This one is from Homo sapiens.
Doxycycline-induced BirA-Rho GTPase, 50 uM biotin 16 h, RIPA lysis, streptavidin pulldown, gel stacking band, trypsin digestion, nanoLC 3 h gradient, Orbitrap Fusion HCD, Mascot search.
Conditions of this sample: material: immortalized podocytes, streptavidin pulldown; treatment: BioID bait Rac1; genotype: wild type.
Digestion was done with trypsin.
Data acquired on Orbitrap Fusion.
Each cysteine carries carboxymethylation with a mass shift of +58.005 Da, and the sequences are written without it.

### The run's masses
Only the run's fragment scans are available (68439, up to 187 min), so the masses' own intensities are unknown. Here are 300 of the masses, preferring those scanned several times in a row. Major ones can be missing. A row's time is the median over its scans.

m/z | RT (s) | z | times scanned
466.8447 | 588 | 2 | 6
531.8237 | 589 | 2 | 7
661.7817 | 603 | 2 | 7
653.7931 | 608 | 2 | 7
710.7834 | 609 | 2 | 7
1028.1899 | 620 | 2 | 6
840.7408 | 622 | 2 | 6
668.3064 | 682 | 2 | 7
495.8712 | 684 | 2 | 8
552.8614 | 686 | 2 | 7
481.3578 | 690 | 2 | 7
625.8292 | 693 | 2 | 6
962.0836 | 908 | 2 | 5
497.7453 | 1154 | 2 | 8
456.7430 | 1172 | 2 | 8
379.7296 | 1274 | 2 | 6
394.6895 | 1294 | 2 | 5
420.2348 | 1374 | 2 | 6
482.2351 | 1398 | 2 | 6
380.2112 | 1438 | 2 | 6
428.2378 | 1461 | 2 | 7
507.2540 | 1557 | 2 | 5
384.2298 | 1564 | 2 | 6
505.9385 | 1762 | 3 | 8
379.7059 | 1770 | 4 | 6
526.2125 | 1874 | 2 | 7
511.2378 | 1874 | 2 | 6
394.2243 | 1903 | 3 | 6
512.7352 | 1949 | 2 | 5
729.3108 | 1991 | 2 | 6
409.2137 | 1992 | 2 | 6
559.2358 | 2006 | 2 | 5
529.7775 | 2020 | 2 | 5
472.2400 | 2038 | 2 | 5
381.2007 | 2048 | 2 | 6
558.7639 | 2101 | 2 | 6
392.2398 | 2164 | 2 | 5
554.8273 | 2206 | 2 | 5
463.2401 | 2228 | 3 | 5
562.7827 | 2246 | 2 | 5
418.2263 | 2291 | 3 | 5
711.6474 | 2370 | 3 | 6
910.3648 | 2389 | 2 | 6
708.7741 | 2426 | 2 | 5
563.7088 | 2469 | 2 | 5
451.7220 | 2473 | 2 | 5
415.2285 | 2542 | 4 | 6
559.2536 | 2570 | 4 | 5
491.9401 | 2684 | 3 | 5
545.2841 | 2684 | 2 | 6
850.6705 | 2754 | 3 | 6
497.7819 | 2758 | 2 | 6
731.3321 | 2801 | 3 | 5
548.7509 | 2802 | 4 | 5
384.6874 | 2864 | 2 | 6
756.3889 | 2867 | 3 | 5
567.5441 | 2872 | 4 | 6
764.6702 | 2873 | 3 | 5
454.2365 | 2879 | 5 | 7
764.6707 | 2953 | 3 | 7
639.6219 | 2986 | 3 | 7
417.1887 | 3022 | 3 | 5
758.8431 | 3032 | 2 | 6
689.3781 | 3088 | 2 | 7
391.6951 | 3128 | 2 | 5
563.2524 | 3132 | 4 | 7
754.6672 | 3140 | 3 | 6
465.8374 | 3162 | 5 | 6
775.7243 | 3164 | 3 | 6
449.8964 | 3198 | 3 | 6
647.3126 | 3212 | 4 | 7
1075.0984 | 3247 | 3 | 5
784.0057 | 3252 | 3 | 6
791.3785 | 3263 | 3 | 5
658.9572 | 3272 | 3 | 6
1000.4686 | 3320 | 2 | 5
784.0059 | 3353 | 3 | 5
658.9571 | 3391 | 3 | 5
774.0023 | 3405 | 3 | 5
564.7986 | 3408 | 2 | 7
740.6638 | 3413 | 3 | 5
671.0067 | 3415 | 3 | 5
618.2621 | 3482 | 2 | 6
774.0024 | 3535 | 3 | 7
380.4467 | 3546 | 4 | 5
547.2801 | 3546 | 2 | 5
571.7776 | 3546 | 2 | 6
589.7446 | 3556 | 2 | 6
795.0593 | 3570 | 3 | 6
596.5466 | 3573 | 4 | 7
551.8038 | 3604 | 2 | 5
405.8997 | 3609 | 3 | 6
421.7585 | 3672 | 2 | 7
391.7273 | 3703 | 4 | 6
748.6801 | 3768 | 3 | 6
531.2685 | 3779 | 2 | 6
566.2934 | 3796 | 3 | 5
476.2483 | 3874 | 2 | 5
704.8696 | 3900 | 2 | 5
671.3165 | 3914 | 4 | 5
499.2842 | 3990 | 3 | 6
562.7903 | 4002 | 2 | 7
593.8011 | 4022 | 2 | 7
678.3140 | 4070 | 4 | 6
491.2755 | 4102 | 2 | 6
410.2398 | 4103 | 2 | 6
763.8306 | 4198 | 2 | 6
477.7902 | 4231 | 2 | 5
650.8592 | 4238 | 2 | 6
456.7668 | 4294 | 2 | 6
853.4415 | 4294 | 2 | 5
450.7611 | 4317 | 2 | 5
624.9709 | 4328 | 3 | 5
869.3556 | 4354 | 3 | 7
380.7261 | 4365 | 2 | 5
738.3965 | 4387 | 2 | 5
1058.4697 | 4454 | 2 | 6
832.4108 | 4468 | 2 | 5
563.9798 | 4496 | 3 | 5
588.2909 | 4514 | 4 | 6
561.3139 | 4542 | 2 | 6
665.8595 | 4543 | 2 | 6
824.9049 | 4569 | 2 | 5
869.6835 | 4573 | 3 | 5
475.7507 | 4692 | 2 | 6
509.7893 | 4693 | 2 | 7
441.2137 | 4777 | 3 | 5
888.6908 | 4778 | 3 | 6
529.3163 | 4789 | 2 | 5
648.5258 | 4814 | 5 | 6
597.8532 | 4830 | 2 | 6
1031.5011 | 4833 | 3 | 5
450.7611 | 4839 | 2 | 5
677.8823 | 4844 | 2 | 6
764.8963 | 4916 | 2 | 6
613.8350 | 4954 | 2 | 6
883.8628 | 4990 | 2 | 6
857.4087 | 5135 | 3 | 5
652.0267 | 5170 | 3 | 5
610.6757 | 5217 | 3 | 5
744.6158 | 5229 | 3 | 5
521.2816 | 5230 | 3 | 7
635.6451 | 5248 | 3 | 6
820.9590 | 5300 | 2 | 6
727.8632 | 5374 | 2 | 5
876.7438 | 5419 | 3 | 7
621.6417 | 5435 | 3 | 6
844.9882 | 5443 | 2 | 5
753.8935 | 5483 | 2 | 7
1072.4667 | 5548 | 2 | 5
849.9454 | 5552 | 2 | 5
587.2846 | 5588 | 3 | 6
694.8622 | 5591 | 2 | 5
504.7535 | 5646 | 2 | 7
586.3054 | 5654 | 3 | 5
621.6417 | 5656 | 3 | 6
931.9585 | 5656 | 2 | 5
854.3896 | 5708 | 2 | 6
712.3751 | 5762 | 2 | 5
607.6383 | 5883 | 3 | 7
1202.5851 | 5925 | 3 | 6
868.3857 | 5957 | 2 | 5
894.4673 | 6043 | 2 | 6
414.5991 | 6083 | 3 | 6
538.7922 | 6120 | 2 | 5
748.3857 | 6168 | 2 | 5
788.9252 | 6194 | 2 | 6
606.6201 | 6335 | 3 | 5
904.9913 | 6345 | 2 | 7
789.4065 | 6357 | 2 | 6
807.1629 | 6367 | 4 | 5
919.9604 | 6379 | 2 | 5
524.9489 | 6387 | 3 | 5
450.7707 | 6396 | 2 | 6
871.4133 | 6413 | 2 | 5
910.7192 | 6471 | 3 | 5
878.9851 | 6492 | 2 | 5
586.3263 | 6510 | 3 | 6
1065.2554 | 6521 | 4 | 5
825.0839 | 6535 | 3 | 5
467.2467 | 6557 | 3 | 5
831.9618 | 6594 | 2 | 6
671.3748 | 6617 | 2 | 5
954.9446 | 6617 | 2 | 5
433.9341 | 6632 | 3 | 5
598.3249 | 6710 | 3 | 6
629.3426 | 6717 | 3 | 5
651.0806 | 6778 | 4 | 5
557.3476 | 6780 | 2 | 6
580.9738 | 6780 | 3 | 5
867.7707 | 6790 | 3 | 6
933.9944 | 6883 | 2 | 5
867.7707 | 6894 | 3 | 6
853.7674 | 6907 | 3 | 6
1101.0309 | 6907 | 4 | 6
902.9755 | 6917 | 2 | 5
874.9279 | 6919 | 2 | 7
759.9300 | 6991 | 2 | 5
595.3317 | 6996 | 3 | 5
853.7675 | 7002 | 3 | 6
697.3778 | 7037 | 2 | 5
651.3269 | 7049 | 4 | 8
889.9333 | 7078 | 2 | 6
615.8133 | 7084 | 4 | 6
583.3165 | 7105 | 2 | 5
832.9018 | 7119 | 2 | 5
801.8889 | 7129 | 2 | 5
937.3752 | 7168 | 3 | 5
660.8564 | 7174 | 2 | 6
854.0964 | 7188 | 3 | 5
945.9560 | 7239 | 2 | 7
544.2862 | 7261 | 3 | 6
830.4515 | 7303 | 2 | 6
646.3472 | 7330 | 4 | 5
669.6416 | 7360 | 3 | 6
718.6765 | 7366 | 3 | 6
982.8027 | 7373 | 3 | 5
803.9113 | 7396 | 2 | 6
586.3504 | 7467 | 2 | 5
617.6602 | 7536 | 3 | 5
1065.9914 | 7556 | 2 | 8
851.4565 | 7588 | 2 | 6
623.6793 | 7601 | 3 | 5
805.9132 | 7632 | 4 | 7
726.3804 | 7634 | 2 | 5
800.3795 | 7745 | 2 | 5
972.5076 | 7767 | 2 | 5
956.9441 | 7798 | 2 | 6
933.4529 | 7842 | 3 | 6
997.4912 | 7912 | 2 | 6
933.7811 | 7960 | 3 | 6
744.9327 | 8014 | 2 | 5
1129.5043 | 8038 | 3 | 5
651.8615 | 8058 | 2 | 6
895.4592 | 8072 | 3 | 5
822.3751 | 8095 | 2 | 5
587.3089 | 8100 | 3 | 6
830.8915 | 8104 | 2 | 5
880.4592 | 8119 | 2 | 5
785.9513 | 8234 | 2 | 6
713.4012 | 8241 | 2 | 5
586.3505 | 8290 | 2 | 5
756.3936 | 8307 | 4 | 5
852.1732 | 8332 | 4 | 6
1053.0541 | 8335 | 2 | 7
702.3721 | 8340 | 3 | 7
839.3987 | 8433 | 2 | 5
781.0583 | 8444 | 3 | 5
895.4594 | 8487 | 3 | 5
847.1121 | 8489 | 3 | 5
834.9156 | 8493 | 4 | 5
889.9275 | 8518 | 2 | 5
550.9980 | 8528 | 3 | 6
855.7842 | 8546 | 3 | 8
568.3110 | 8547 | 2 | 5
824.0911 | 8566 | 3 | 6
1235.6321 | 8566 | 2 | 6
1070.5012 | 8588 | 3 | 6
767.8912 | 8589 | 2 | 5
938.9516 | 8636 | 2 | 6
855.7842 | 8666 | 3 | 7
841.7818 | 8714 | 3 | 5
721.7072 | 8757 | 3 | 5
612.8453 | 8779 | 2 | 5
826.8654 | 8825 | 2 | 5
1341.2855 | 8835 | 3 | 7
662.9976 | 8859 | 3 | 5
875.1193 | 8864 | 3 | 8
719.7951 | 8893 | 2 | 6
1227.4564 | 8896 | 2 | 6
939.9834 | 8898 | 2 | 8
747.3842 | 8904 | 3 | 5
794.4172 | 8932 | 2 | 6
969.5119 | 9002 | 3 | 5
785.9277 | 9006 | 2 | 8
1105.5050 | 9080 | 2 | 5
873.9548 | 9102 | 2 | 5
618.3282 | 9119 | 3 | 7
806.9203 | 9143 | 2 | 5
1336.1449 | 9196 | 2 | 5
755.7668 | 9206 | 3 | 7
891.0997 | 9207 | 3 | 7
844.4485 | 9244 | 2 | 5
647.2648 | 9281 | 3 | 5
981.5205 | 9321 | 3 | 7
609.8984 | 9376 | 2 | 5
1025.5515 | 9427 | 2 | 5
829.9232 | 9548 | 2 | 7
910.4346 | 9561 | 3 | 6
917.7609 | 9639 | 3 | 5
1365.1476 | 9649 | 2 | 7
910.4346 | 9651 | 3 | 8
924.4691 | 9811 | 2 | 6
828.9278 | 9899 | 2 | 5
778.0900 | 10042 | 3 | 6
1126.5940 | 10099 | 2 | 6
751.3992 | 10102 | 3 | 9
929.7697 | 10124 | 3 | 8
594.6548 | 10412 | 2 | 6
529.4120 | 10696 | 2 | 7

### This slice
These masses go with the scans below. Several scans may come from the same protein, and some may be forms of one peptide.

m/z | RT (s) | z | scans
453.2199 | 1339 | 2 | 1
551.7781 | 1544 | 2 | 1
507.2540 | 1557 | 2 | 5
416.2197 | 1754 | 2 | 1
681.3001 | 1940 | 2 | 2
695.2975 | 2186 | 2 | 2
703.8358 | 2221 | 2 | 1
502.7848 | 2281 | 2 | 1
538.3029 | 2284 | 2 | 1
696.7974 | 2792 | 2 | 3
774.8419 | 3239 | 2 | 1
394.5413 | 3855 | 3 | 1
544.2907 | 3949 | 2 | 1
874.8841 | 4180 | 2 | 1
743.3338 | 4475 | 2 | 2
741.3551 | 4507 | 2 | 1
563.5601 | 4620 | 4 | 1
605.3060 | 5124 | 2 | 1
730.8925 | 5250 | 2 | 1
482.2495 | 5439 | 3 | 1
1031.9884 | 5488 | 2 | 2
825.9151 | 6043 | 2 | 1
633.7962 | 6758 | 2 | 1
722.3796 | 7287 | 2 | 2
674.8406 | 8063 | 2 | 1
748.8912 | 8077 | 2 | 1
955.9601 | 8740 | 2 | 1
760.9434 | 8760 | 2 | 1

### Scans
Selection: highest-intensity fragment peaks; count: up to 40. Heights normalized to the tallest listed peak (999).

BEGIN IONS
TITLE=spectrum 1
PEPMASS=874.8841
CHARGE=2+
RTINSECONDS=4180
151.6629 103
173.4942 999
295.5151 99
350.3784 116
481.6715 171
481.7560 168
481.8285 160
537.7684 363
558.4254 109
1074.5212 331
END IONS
Annotated peaks:
1074.5212 → y10+
537.7684 → y10++
Ranking:
1. SEEEEAPPDGAVAEYR [uncertain]
From: Spliceosome-associated protein CWC27 homolog (CWC27, Q6UX04), if the peptide is right

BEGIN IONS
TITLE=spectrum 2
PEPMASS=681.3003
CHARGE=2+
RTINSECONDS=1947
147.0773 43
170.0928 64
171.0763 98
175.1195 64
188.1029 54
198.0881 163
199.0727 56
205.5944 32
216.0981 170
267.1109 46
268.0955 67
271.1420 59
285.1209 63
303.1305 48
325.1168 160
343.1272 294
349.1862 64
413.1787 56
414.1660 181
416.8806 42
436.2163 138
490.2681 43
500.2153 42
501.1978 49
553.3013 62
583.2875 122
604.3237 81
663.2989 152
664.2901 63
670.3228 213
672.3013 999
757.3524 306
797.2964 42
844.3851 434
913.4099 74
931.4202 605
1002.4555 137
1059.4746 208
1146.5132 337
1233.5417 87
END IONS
Annotated peaks:
175.1195 → y1+ +R
349.1862 → y3+ +SS
436.2163 → y4+ +S
583.2875 → y5+ +F
670.3228 → y6+ +S
757.3524 → y7+ +S
844.3851 → y8+ +S
931.4202 → y9+ +S
1002.4555 → y10+ +A
1059.4746 → y11+ +G
1146.5132 → y12+ +S
1233.5417 → y13+ +S
216.0981 → b2+ +QS
303.1305 → b3+ +S
913.4099 → y9-H2O+
198.0881 → b2-H2O+
199.0727 → b2-NH3+
285.1209 → b3-H2O+
343.1272 → b4-NH3+
413.1787 → b5-H2O+
414.1660 → b5-NH3+
500.2153 → b6-H2O+
501.1978 → b6-NH3+
188.1029 → a2+
672.3013 → precursor-H2O++
Ranking:
1. QSSGASSSSFSSSR [secure]
From: ATP-dependent RNA helicase DDX3X (DDX3X, O00571)

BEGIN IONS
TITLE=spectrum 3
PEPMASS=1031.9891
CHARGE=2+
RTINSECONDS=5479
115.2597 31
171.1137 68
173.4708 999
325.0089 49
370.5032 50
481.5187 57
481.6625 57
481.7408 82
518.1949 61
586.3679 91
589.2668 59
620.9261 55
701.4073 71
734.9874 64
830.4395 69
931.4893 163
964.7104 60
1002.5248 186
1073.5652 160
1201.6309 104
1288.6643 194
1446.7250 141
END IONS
Annotated peaks:
586.3679 → y5+
701.4073 → y6+ +D
830.4395 → y7+ +E
931.4893 → y8+ +T
1002.5248 → y9+ +A
1073.5652 → y10+ +A
1201.6309 → y11+ +Q
1288.6643 → y12+ +S
1446.7250 → y14+ +SA
171.1137 → b2+ +AV
518.1949 → b5+ +EGC
Ranking:
1. AVEGCVSASQAATEDGQLLR [secure]
From: Talin-1 (TLN1, Q9Y490)

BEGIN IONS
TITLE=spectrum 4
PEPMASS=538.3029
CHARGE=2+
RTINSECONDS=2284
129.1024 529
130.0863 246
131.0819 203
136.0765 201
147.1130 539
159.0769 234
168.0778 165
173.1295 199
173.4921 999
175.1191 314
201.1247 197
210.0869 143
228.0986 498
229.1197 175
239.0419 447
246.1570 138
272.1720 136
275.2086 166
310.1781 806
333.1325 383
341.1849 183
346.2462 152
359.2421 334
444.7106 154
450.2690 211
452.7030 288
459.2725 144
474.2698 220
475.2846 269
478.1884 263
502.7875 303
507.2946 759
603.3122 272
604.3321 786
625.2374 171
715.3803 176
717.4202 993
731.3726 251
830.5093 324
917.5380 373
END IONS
Annotated peaks:
147.1130 → y1+ +K
275.2086 → y2+ +K
346.2462 → y3+ +A
475.2846 → y4+ +E
604.3321 → y5+ +E
717.4202 → y6+ +I
830.5093 → y7+ +L
917.5380 → y8+ +S
459.2725 → y8++
502.7875 → y9++ +S
159.0769 → b2+ +AS
129.1024 → y1-H2O+
130.0863 → y1-NH3+
450.2690 → y8-H2O++
228.0986 → b3-H2O+
341.1849 → b4-H2O+
131.0819 → a2+
173.1295 → internal SL-CO
201.1247 → internal SL
Ranking:
1. ASSLIEEAKK [secure]
From: Talin-1 (TLN1, Q9Y490)

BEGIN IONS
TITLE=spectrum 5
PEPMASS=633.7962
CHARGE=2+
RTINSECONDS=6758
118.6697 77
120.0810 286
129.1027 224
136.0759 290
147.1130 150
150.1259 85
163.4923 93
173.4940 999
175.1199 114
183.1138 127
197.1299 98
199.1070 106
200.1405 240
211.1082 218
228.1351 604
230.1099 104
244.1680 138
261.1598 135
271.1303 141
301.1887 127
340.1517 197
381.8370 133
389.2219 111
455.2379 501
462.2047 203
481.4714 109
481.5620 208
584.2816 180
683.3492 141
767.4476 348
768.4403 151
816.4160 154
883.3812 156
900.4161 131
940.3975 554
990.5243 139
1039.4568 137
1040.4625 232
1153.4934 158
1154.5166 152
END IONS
Annotated peaks:
147.1130 → y1+ +K
244.1680 → y2+ +P
301.1887 → y3+ +G
462.2047 → y4+ +C
883.3812 → y7+ +CIF
940.3975 → y8+ +G
1039.4568 → y9+ +V
1153.4934 → y10+ +N
228.1351 → b2+ +IN
129.1027 → y1-H2O+
211.1082 → b2-NH3+
200.1405 → a2+
120.0810 → imm(F)
Ranking:
1. INVGCIFCGPK [secure]
From: HBS1-like protein (HBS1L, Q9Y450)

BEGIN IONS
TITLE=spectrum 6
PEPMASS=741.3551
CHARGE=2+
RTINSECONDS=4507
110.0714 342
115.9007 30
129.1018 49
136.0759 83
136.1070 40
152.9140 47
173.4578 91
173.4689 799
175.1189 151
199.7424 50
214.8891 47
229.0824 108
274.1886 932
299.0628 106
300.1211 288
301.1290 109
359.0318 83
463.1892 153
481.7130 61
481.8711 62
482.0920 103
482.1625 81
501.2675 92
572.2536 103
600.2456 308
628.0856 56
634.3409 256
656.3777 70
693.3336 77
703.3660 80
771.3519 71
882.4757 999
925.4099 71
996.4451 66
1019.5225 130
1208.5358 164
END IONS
Annotated peaks:
175.1189 → y1+ +R
274.1886 → y2+ +V
656.3777 → y6+
882.4757 → y8+ +PE
1019.5225 → y9+ +H
229.0824 → b2+ +[Formyl]-EA
300.1211 → b3+ +A
463.1892 → b4+ +Y
600.2456 → b5+ +H
925.4099 → b8+ +PEV
996.4451 → b9+ +A
1208.5358 → b11+ +PD
501.2675 → y9-H2O++
572.2536 → a5+
301.1290 → internal YH
110.0714 → imm(H)
136.0759 → imm(Y)
Ranking:
1. [Formyl]-EAAYHPEVAPDVR [probable]
From: Talin-1 (TLN1, Q9Y490)

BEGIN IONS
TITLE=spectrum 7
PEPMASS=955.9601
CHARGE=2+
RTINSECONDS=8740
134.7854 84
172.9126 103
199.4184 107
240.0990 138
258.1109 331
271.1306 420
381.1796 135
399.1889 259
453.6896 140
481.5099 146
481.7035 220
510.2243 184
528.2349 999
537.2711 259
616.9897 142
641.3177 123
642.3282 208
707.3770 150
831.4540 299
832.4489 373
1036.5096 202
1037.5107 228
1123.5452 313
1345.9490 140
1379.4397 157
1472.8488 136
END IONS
Annotated peaks:
537.2711 → y4+
707.3770 → y6+ +GI
1036.5096 → y10+
1123.5452 → y11+ +S
271.1306 → b2+ +[Formyl]-LE
399.1889 → b3+ +Q
528.2349 → b4+ +E
641.3177 → b5+ +L
381.1796 → b3-H2O+
510.2243 → b4-H2O+
240.0990 → internal EQ-H2O
258.1109 → internal EQ
1037.5107 → y10+ isotope
Ranking:
1. [Formyl]-LEQELFSGGNTGINFEK [probable]
From: ATP-dependent RNA helicase DDX3X (DDX3X, O00571) (or a close relative)

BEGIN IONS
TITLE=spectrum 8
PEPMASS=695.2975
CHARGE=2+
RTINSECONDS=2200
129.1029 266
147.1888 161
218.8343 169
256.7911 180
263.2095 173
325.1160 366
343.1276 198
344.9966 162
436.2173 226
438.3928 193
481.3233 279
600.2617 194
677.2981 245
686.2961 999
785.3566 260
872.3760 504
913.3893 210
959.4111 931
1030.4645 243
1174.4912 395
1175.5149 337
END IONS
Annotated peaks:
436.2173 → y4+
785.3566 → y7+ +S[Formyl]SF
872.3760 → y8+ +S
959.4111 → y9+ +S
1174.4912 → y12+ +SGA
343.1276 → b4-NH3+
686.2961 → precursor-H2O++
Ranking:
1. QSSGASSS[Formyl]SFSSSR [outside chance]
2. QSSGASSSS[Formyl]FSSSR [outside chance]
From: ATP-dependent RNA helicase DDX3X (DDX3X, O00571), if the peptide is right

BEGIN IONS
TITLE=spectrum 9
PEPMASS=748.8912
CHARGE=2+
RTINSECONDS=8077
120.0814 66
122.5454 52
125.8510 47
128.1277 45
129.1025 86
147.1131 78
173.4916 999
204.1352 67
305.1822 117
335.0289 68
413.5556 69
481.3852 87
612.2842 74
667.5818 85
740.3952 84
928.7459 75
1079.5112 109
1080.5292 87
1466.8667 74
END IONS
Annotated peaks: -
Ranking: no peptide assigned

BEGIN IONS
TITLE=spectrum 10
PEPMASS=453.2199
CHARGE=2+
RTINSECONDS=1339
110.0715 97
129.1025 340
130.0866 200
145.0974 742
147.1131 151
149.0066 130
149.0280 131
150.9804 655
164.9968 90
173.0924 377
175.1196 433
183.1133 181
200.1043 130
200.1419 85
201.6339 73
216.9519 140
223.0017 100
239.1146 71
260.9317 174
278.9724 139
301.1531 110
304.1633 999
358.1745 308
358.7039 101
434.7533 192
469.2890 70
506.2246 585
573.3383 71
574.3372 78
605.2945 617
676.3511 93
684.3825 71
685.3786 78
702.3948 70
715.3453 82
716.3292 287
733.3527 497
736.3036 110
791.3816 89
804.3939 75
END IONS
Annotated peaks:
175.1196 → y1+ +R
304.1633 → y2+ +E
506.2246 → y4+ +SD
605.2945 → y5+ +V
733.3527 → y6+ +Q
804.3939 → y7+ +A
173.0924 → b2+ +TA
301.1531 → b3+ +Q
715.3453 → y6-H2O+
716.3292 → y6-NH3+
358.1745 → y6-H2O++
145.0974 → a2+
200.1043 → internal AQ
Ranking:
1. TAQVSDER [secure]
From: Replication factor C subunit 1 (RFC1, P35251)

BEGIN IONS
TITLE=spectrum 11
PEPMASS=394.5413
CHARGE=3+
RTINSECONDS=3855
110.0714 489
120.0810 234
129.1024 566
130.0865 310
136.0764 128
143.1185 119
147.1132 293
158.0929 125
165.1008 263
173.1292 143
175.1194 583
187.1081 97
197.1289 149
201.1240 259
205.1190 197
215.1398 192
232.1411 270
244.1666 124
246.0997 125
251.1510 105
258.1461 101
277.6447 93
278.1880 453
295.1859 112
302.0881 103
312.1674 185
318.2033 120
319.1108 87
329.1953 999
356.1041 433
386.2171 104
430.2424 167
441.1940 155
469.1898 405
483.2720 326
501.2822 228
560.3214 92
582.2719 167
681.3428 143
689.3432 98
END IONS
Annotated peaks:
175.1194 → y1+ +R
232.1411 → y2+ +G
329.1953 → y3+ +P
165.1008 → y3++
430.2424 → y4+ +T
501.2822 → y5+ +A
356.1041 → b3+ +GCH
469.1898 → b4+ +L
582.2719 → b5+ +L
681.3428 → b6+ +V
158.0929 → y1-NH3+
312.1674 → y3-NH3+
483.2720 → y5-H2O+
441.1940 → a4+
251.1510 → internal HL
110.0714 → imm(H)
Ranking:
1. GCHLLVATPGR [secure]
From: ATP-dependent RNA helicase DDX3X (DDX3X, O00571) (or a close relative)

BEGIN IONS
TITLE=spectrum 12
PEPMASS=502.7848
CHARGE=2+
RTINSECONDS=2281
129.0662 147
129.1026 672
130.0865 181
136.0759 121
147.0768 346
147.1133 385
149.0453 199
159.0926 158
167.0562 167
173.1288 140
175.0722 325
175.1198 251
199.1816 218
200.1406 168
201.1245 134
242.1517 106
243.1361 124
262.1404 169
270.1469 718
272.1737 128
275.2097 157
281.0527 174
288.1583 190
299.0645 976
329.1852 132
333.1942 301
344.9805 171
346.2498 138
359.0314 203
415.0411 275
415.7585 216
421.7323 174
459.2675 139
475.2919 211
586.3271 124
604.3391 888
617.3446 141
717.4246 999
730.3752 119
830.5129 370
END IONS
Against scan 4, this peptide measures about 71.04 Da lighter. Shared peaks include that scan's y1+, y2+, y3+, y4+, y5+, y6+, y7+ and y8++.
Annotated peaks:
147.1133 → y1+ +K
275.2097 → y2+ +K
346.2498 → y3+ +A
475.2919 → y4+ +E
604.3391 → y5+ +E
717.4246 → y6+ +I
830.5129 → y7+ +L
415.7585 → y7++
459.2675 → y8++ +S
175.0722 → b2+ +SS
288.1583 → b3+ +L
730.3752 → b7+
129.1026 → y1-H2O+
130.0865 → y1-NH3+
586.3271 → y5-H2O+
270.1469 → b3-H2O+
147.0768 → a2+
173.1288 → internal SL-CO
200.1406 → internal AK
201.1245 → internal SL
243.1361 → internal IE
329.1852 → internal EAK
Ranking:
1. SSLIEEAKK [secure]
From: Talin-1 (TLN1, Q9Y490)

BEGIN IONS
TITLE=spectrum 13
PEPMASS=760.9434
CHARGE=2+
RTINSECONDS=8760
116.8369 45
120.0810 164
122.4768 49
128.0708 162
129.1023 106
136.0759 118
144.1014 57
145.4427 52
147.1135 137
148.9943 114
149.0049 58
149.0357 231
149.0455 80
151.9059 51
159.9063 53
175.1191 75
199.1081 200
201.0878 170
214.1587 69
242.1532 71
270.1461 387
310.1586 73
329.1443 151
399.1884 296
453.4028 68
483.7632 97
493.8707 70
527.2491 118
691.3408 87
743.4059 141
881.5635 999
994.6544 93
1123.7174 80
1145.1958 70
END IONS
Annotated peaks:
175.1191 → y1+ +R
881.5635 → y8+
994.6544 → y9+ +I
199.1081 → b2+ +[Formyl]-AV
270.1461 → b3+ +A
399.1884 → b4+ +E
527.2491 → b5+ +Q
242.1532 → a3+
201.0878 → internal AE
329.1443 → internal AEQ
Ranking:
1. [Formyl]-AVAEQIPLLVQGVR [uncertain]
From: Talin-1 (TLN1, Q9Y490), if the peptide is right

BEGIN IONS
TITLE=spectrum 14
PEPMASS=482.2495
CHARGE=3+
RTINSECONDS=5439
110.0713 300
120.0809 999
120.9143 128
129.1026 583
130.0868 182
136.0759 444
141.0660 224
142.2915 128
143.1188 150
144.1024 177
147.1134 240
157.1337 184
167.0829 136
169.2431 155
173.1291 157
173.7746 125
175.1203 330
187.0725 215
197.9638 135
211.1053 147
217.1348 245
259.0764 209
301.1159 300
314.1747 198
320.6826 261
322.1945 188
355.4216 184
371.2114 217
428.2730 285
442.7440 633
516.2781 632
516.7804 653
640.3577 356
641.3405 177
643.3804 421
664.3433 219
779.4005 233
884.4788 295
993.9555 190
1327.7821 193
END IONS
Annotated peaks:
175.1203 → y1+ +R
428.2730 → y3+ +RP
640.3577 → y5+ +PD
320.6826 → y5++
884.4788 → y7+ +PF
442.7440 → y7++
516.2781 → y8++ +F
187.0725 → b2+ +AD
301.1159 → b3+ +N
120.0809 → imm(F)
516.7804 → y8++ isotope
Ranking:
1. ADNIFPFPDRPR [secure]
From: Cytoplasmic polyadenylation element-binding protein 4 (CPEB4, Q17RY0)

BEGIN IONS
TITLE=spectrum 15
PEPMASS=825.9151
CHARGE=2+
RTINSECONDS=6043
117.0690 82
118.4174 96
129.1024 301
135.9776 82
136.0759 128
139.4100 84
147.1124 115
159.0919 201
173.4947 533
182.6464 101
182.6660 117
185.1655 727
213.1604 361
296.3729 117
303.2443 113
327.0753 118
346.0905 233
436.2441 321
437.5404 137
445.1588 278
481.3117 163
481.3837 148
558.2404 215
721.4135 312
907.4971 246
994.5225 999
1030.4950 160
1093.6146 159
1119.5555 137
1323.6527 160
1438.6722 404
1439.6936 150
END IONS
Annotated peaks:
147.1124 → y1+ +K
436.2441 → y4+ +STT
721.4135 → y7+ +TAI
907.4971 → y8+ +W
994.5225 → y9+ +S
1323.6527 → y12+ +DDV
1438.6722 → y13+ +D
213.1604 → b2+ +IV
558.2404 → b5+ +DDD
129.1024 → y1-H2O+
185.1655 → a2+
346.0905 → internal DDD
445.1588 → internal VDDD
159.0919 → imm(W)
Ranking:
1. IVDDDVSWTAISTTK [secure]
From: BUD13 homolog (BUD13, Q9BRD0)

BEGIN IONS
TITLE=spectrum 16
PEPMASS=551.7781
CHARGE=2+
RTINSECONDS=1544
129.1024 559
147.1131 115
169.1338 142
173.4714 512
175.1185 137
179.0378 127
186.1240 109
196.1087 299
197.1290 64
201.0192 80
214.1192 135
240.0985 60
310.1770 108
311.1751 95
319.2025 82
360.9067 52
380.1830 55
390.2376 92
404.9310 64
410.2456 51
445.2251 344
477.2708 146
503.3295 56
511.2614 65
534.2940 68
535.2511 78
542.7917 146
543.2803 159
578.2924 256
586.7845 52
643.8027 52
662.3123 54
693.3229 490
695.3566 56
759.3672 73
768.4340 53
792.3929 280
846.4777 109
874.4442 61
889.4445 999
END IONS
Annotated peaks:
175.1185 → y1+ +R
578.2924 → y5+
693.3229 → y6+ +D
792.3929 → y7+ +V
889.4445 → y8+ +P
445.2251 → y8++
214.1192 → b2+ +[Formyl]-GK
311.1751 → b3+ +P
410.2456 → b4+ +V
196.1087 → b2-H2O+
186.1240 → a2+
169.1338 → internal PV-CO
197.1290 → internal PV
Ranking:
1. [Formyl]-GKPVDSQTSR [probable]
From: HBS1-like protein (HBS1L, Q9Y450)

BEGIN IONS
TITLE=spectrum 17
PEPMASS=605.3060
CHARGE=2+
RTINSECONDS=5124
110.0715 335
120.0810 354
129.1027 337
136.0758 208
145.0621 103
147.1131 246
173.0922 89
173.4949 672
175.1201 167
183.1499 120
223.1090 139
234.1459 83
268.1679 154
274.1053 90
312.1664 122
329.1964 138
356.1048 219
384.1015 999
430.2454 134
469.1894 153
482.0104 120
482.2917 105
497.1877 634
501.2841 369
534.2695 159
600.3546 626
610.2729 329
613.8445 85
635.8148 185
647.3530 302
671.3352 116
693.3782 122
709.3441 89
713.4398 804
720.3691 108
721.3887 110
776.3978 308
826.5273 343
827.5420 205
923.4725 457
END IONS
Compared with scan 11, the neutral mass is about 28.00 Da heavier. Shared peaks include scan 11's y1+, y3+, y4+ and y5+. Shifted by that mass: scan 11's b3+ to 384.1015, b4+ to 497.1877, b5+ to 610.2729, b6+ to 709.3441.
Annotated peaks:
175.1201 → y1+ +R
329.1964 → y3+ +PG
430.2454 → y4+ +T
501.2841 → y5+ +A
600.3546 → y6+ +V
713.4398 → y7+ +L
826.5273 → y8+ +L
482.2917 → y9++ +H
384.1015 → b3+ +[Formyl]-GCH
497.1877 → b4+ +L
610.2729 → b5+ +L
709.3441 → b6+ +V
312.1664 → y3-NH3+
356.1048 → a3+
469.1894 → a4+
173.0922 → internal AT
110.0715 → imm(H)
Ranking:
1. [Formyl]-GCHLLVATPGR [probable]
From: ATP-dependent RNA helicase DDX3X (DDX3X, O00571) (or a close relative)

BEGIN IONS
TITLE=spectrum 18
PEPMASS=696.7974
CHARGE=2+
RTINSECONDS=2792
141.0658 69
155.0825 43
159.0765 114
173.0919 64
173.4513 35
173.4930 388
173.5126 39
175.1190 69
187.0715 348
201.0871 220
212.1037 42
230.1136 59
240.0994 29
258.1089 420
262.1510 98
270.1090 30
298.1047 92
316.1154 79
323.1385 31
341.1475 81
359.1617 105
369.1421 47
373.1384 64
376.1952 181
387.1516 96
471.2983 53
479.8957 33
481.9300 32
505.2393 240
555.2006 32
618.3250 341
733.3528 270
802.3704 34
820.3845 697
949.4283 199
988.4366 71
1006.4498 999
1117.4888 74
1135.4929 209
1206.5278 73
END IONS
Annotated peaks:
175.1190 → y1+ +R
262.1510 → y2+ +S
376.1952 → y3+ +N
505.2393 → y4+ +E
618.3250 → y5+ +L
733.3528 → y6+ +D
820.3845 → y7+ +S
949.4283 → y8+ +E
1006.4498 → y9+ +G
1135.4929 → y10+ +E
1206.5278 → y11+ +A
187.0715 → b2+ +AD
258.1089 → b3+ +A
387.1516 → b4+ +E
802.3704 → y7-H2O+
988.4366 → y9-H2O+
1117.4888 → y10-H2O+
240.0994 → b3-H2O+
369.1421 → b4-H2O+
555.2006 → b6-H2O+
159.0765 → a2+
230.1136 → a3+
173.0919 → internal AE-CO
201.0871 → internal AE
298.1047 → internal DAE-H2O
316.1154 → internal DAE
373.1384 → internal DAEG
Ranking:
1. ADAEGESDLENSR [secure]
From: Talin-1 (TLN1, Q9Y490)

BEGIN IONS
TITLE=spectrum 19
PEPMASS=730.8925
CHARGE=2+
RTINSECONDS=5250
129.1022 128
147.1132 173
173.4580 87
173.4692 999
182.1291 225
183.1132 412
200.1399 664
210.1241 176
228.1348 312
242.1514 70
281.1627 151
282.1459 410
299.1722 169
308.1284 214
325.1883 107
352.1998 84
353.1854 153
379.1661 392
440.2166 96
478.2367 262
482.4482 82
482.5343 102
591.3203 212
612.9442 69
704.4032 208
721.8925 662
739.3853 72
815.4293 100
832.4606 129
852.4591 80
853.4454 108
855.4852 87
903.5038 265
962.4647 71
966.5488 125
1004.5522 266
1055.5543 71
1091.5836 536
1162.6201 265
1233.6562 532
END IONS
Annotated peaks:
147.1132 → y1+ +K
308.1284 → y2+ +C
379.1661 → y3+ +A
478.2367 → y4+ +V
591.3203 → y5+ +L
704.4032 → y6+ +L
832.4606 → y7+ +Q
903.5038 → y8+ +A
1004.5522 → y9+ +T
1091.5836 → y10+ +S
1162.6201 → y11+ +A
1233.6562 → y12+ +A
228.1348 → b2+ +QV
299.1722 → b3+ +A
129.1022 → y1-H2O+
815.4293 → y7-NH3+
210.1241 → b2-H2O+
281.1627 → b3-H2O+
282.1459 → b3-NH3+
352.1998 → b4-H2O+
353.1854 → b4-NH3+
440.2166 → b5-NH3+
852.4591 → b9-H2O+
853.4454 → b9-NH3+
200.1399 → a2+
721.8925 → precursor-H2O++
242.1514 → internal QL
Ranking:
1. QVAASTAQLLVACK [secure]
From: Talin-1 (TLN1, Q9Y490) (or a close relative)

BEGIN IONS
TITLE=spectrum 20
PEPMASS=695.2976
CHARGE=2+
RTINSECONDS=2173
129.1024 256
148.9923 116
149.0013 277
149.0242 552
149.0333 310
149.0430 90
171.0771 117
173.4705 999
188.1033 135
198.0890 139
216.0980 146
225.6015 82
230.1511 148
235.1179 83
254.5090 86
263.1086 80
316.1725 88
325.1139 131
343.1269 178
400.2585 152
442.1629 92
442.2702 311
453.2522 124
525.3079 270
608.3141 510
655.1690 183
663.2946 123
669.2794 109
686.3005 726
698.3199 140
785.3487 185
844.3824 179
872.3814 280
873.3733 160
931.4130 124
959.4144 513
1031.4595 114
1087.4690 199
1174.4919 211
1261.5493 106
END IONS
Annotated peaks:
698.3199 → y6+
785.3487 → y7+ +S
872.3814 → y8+ +S
959.4144 → y9+ +S
1087.4690 → y11+ +GA
1174.4919 → y12+ +S
1261.5493 → y13+ +S
216.0980 → b2+ +QS
198.0890 → b2-H2O+
343.1269 → b4-NH3+
188.1033 → a2+
686.3005 → precursor-H2O++
Ranking:
1. QSSGASSSS[Formyl]FSSSR [outside chance]
2. QSSGASSSSFSSS[Formyl]R [outside chance]
3. QSSGASSSSFS[Formyl]SSR [outside chance]
4. QSSGASSSSFSS[Formyl]SR [outside chance]
From: ATP-dependent RNA helicase DDX3X (DDX3X, O00571)

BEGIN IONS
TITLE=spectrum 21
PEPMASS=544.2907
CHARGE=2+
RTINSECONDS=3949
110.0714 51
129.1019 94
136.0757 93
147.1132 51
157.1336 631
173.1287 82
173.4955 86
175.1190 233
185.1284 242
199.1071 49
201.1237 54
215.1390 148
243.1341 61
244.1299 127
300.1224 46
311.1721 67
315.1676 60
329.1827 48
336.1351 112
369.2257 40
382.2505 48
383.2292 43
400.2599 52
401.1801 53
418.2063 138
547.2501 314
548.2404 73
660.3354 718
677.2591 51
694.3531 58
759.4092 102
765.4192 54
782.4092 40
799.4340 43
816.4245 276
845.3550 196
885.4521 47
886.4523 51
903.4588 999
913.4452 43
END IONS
Annotated peaks:
175.1190 → y1+ +R
418.2063 → y3+ +QD
547.2501 → y4+ +E
660.3354 → y5+ +L
759.4092 → y6+ +V
816.4245 → y7+ +G
903.4588 → y8+ +S
185.1284 → b2+ +AL
329.1827 → b4+ +SG
401.1801 → y3-NH3+
885.4521 → y8-H2O+
311.1721 → b4-H2O+
157.1336 → a2+
173.1287 → internal LS-CO
201.1237 → internal LS
215.1390 → internal LE-CO
243.1341 → internal LE
244.1299 → internal SGV
886.4523 → y8-H2O+ isotope
Ranking:
1. ALSGVLEQDR [secure]
From: HBS1-like protein (HBS1L, Q9Y450)

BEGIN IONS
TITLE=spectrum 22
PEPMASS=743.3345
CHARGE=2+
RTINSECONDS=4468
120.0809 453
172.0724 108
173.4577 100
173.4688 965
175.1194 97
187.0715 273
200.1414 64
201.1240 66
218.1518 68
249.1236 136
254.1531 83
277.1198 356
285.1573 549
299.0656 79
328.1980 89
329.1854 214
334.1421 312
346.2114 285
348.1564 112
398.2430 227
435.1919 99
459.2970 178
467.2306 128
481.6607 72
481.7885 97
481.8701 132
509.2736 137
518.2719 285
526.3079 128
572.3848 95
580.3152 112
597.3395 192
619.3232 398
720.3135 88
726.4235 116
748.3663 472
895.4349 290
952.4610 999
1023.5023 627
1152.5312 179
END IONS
Annotated peaks:
175.1194 → y1+ +R
518.2719 → y5+
619.3232 → y6+ +T
748.3663 → y7+ +E
895.4349 → y8+ +F
952.4610 → y9+ +G
1023.5023 → y10+ +A
1152.5312 → y11+ +E
187.0715 → b2+ +GE
334.1421 → b3+ +F
720.3135 → b7-H2O+
249.1236 → internal EF-CO
277.1198 → internal EF
348.1564 → internal FEA
435.1919 → internal GFET
120.0809 → imm(F)
Ranking:
1. GEFEAGFETGGQTR [secure]
From: HBS1-like protein (HBS1L, Q9Y450)

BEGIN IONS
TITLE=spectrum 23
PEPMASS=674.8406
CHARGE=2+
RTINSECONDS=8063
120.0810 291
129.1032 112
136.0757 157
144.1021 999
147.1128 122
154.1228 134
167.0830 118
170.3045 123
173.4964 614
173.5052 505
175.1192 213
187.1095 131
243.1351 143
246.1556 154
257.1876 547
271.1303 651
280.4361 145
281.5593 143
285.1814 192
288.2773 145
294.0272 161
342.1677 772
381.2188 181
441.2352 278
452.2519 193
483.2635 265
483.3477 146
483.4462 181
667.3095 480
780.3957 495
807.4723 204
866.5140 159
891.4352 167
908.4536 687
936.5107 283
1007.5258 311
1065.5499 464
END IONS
Annotated peaks:
175.1192 → y1+ +R
246.1556 → y2+ +A
667.3095 → y5+ +YEE
780.3957 → y6+ +I
908.4536 → y7+ +Q
1007.5258 → y8+ +V
271.1303 → b2+ +[Formyl]-EL
342.1677 → b3+ +A
441.2352 → b4+ +V
891.4352 → y7-NH3+
243.1351 → a2+
136.0757 → imm(Y)
Ranking:
1. [Formyl]-ELAVQIYEEAR [probable]
From: ATP-dependent RNA helicase DDX3X (DDX3X, O00571) (or a close relative)

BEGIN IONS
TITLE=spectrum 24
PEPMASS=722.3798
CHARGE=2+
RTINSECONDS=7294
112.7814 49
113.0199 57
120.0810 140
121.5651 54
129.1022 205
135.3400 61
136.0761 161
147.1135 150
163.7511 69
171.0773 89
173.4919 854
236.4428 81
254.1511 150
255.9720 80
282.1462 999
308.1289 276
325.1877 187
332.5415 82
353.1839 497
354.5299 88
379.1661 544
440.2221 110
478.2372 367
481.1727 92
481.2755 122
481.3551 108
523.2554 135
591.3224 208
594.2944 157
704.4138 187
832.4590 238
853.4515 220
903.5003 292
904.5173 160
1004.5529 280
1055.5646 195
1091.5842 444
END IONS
Compared with scan 19, the neutral mass is about 17.03 Da lighter. The peaks in common include scan 19's y3+, y4+, y5+, y6+, y7+, y8+, y9+ and y10+. Moved by the same mass: that scan's b3+ to 282.1462.
Annotated peaks:
147.1135 → y1+ +K
308.1289 → y2+ +C
379.1661 → y3+ +A
478.2372 → y4+ +V
591.3224 → y5+ +L
704.4138 → y6+ +L
832.4590 → y7+ +Q
903.5003 → y8+ +A
1004.5529 → y9+ +T
1091.5842 → y10+ +S
282.1462 → b3+ +[Gln->pyro-Glu]-QVA
353.1839 → b4+ +A
440.2221 → b5+ +S
853.4515 → b9+
129.1022 → y1-H2O+
523.2554 → b6-H2O+
594.2944 → b7-H2O+
254.1511 → a3+
325.1877 → a4+
Ranking:
1. [Gln->pyro-Glu]-QVAASTAQLLVACK [secure]
From: Talin-1 (TLN1, Q9Y490) (or a close relative)

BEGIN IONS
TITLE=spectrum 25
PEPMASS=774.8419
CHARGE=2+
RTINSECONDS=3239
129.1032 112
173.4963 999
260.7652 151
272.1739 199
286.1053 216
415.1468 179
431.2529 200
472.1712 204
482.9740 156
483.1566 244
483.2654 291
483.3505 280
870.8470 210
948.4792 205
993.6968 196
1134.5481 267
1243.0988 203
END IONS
Annotated peaks:
948.4792 → y8+
1134.5481 → y10+ +GE
286.1053 → b3+ +[Formyl]-ADA
415.1468 → b4+ +E
472.1712 → b5+ +G
129.1032 → y1-H2O+
Ranking:
1. [Formyl]-ADAEGESDLENSRK [uncertain]
From: Talin-1 (TLN1, Q9Y490), if the peptide is right

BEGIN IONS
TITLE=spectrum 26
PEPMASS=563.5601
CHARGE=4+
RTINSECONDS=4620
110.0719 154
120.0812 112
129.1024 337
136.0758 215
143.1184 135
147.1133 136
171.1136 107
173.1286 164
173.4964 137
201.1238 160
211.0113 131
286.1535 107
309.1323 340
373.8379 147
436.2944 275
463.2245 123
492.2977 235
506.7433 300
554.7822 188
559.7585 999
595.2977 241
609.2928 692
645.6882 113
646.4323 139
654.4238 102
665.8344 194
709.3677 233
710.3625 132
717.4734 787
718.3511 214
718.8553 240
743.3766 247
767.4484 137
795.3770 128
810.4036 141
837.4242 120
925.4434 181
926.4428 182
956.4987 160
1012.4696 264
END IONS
Annotated peaks:
718.3511 → y13++
436.2944 → b4+
646.4323 → b6+ +PL
717.4734 → b7+ +A
201.1238 → y2-H2O+
110.0719 → imm(H)
718.8553 → y13++ isotope
Ranking:
1. KPLPPLAVPQRPNSDAHDVIS [uncertain]
From: ADP-ribosylation factor-like protein 13B (ARL13B, Q3SXY8), if the peptide is right

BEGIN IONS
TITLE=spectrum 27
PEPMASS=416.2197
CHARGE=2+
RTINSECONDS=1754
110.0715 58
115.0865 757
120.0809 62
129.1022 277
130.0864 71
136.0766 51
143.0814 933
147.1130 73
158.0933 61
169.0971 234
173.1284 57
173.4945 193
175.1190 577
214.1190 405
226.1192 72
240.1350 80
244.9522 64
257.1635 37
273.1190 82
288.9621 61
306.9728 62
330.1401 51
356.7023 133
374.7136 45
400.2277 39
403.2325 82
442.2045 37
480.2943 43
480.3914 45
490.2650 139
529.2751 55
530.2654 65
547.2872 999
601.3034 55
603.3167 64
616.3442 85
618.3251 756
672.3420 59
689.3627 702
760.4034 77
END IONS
Annotated peaks:
175.1190 → y1+ +R
403.2325 → y3+ +LD
490.2650 → y4+ +S
547.2872 → y5+ +G
618.3251 → y6+ +A
689.3627 → y7+ +A
760.4034 → y8+ +A
143.0814 → b2+ +AA
214.1190 → b3+ +A
158.0933 → y1-NH3+
273.1190 → y2-NH3+
529.2751 → y5-H2O+
530.2654 → y5-NH3+
601.3034 → y6-NH3+
672.3420 → y7-NH3+
115.0865 → a2+
Ranking:
1. AAAAGSLDR [secure]
From: Inner nuclear membrane protein Man1 (LEMD3, Q9Y2U8)

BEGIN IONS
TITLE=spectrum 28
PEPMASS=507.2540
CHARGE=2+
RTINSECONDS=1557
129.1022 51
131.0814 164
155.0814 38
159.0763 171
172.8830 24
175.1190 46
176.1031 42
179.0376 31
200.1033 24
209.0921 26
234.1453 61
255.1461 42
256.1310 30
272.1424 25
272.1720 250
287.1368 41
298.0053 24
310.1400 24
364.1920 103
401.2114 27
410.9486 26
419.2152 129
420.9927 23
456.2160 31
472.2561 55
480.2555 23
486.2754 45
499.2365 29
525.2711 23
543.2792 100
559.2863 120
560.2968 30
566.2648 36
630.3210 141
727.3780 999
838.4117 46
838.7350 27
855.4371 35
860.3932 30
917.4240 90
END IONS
Annotated peaks:
175.1190 → y1+ +R
272.1720 → y2+ +P
401.2114 → y3+ +E
472.2561 → y4+ +A
559.2863 → y5+ +S
630.3210 → y6+ +A
727.3780 → y7+ +P
364.1920 → y7++
855.4371 → y8+ +Q
159.0763 → b2+ +SA
287.1368 → b3+ +Q
255.1461 → y2-NH3+
838.4117 → y8-NH3+
419.2152 → y8-H2O++
131.0814 → a2+
200.1033 → internal AQ
256.1310 → internal PAS
Ranking:
1. SAQPASAEPR [secure]
From: Talin-1 (TLN1, Q9Y490)

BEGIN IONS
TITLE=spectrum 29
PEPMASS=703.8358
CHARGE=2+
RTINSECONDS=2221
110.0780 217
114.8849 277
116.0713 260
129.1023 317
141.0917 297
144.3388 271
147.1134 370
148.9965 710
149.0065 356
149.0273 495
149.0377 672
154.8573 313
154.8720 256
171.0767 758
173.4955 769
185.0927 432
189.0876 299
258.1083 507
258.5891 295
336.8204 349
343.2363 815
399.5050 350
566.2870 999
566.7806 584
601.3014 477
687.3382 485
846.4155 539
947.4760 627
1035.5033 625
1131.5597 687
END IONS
Annotated peaks:
147.1134 → y1+ +K
343.2363 → y3+ +PV
846.4155 → y8+
947.4760 → y9+ +T
1131.5597 → y11+ +PS
566.2870 → y11++
189.0876 → b2+ +ST
129.1023 → y1-H2O+
171.0767 → b2-H2O+
258.1083 → b3-H2O+
Ranking:
1. STSPSTSSEAEPVK [probable]
From: Isoform 2 of Serine/threonine-protein kinase MRCK alpha (CDC42BPA, Q5VT25-2)

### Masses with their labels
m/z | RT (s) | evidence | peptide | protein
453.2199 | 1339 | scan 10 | TAQVSDER | RFC1
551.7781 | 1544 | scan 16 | [Formyl]-GKPVDSQTSR | HBS1L
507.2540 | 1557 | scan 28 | SAQPASAEPR | TLN1
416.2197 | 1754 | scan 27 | AAAAGSLDR | LEMD3
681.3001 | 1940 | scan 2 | QSSGASSSSFSSSR | DDX3X
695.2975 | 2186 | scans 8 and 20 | QSSGASSSS[Formyl]FSSSR (site uncertain) | DDX3X
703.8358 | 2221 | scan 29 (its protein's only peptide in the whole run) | STSPSTSSEAEPVK | CDC42BPA (rests on one peptide)
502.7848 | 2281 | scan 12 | SSLIEEAKK | TLN1
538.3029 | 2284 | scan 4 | ASSLIEEAKK | TLN1
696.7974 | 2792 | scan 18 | ADAEGESDLENSR | TLN1
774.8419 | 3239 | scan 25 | [Formyl]-ADAEGESDLENSRK (only a guess) | TLN1, if the peptide is right
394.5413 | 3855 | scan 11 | GCHLLVATPGR | DDX3X (or a close relative)
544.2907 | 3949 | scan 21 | ALSGVLEQDR | HBS1L
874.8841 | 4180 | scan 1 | SEEEEAPPDGAVAEYR (uncertain) | CWC27, if the peptide is right
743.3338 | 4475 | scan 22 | GEFEAGFETGGQTR | HBS1L
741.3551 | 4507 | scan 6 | [Formyl]-EAAYHPEVAPDVR | TLN1
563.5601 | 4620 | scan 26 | KPLPPLAVPQRPNSDAHDVIS (uncertain) | ARL13B, if the peptide is right
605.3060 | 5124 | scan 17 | [Formyl]-GCHLLVATPGR | DDX3X (or a close relative)
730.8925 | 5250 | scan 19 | QVAASTAQLLVACK | TLN1 (or a close relative)
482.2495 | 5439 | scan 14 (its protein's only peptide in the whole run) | ADNIFPFPDRPR | CPEB4 (rests on one peptide)
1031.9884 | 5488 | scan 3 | AVEGCVSASQAATEDGQLLR | TLN1
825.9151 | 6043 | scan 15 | IVDDDVSWTAISTTK | BUD13
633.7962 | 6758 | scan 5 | INVGCIFCGPK | HBS1L
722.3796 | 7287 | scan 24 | [Gln->pyro-Glu]-QVAASTAQLLVACK | TLN1 (or a close relative)
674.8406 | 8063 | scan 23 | [Formyl]-ELAVQIYEEAR | DDX3X (or a close relative)
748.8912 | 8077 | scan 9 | no label | -
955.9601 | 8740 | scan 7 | [Formyl]-LEQELFSGGNTGINFEK | DDX3X (or a close relative)
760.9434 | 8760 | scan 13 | [Formyl]-AVAEQIPLLVQGVR (only a guess) | TLN1, if the peptide is right

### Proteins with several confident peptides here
- Scans 2, 7, 11, 17, 20 and 23: 4 peptides of ATP-dependent RNA helicase DDX3X (DDX3X, O00571). These scans cover residues 146-162, 277-287, 316-326 and 604-617 of its 662 residues. 3 of the peptides could also come from a close relative. Scan 8 may belong here too.
- Scans 3, 4, 6, 12, 18, 19, 24 and 28: 7 peptides of Talin-1 (TLN1, Q9Y490). These scans cover residues 625-634, 746-765, 842-854, 1162-1171, 2221-2233 and 2430-2443 of its 2541 residues. 1 of the peptides could also come from a close relative. Scans 13 and 25 may belong here too.
- Scans 5, 16, 21 and 22: 4 peptides of HBS1-like protein (HBS1L, Q9Y450). These scans cover residues 115-124, 144-153, 374-387 and 562-572 of its 684 residues.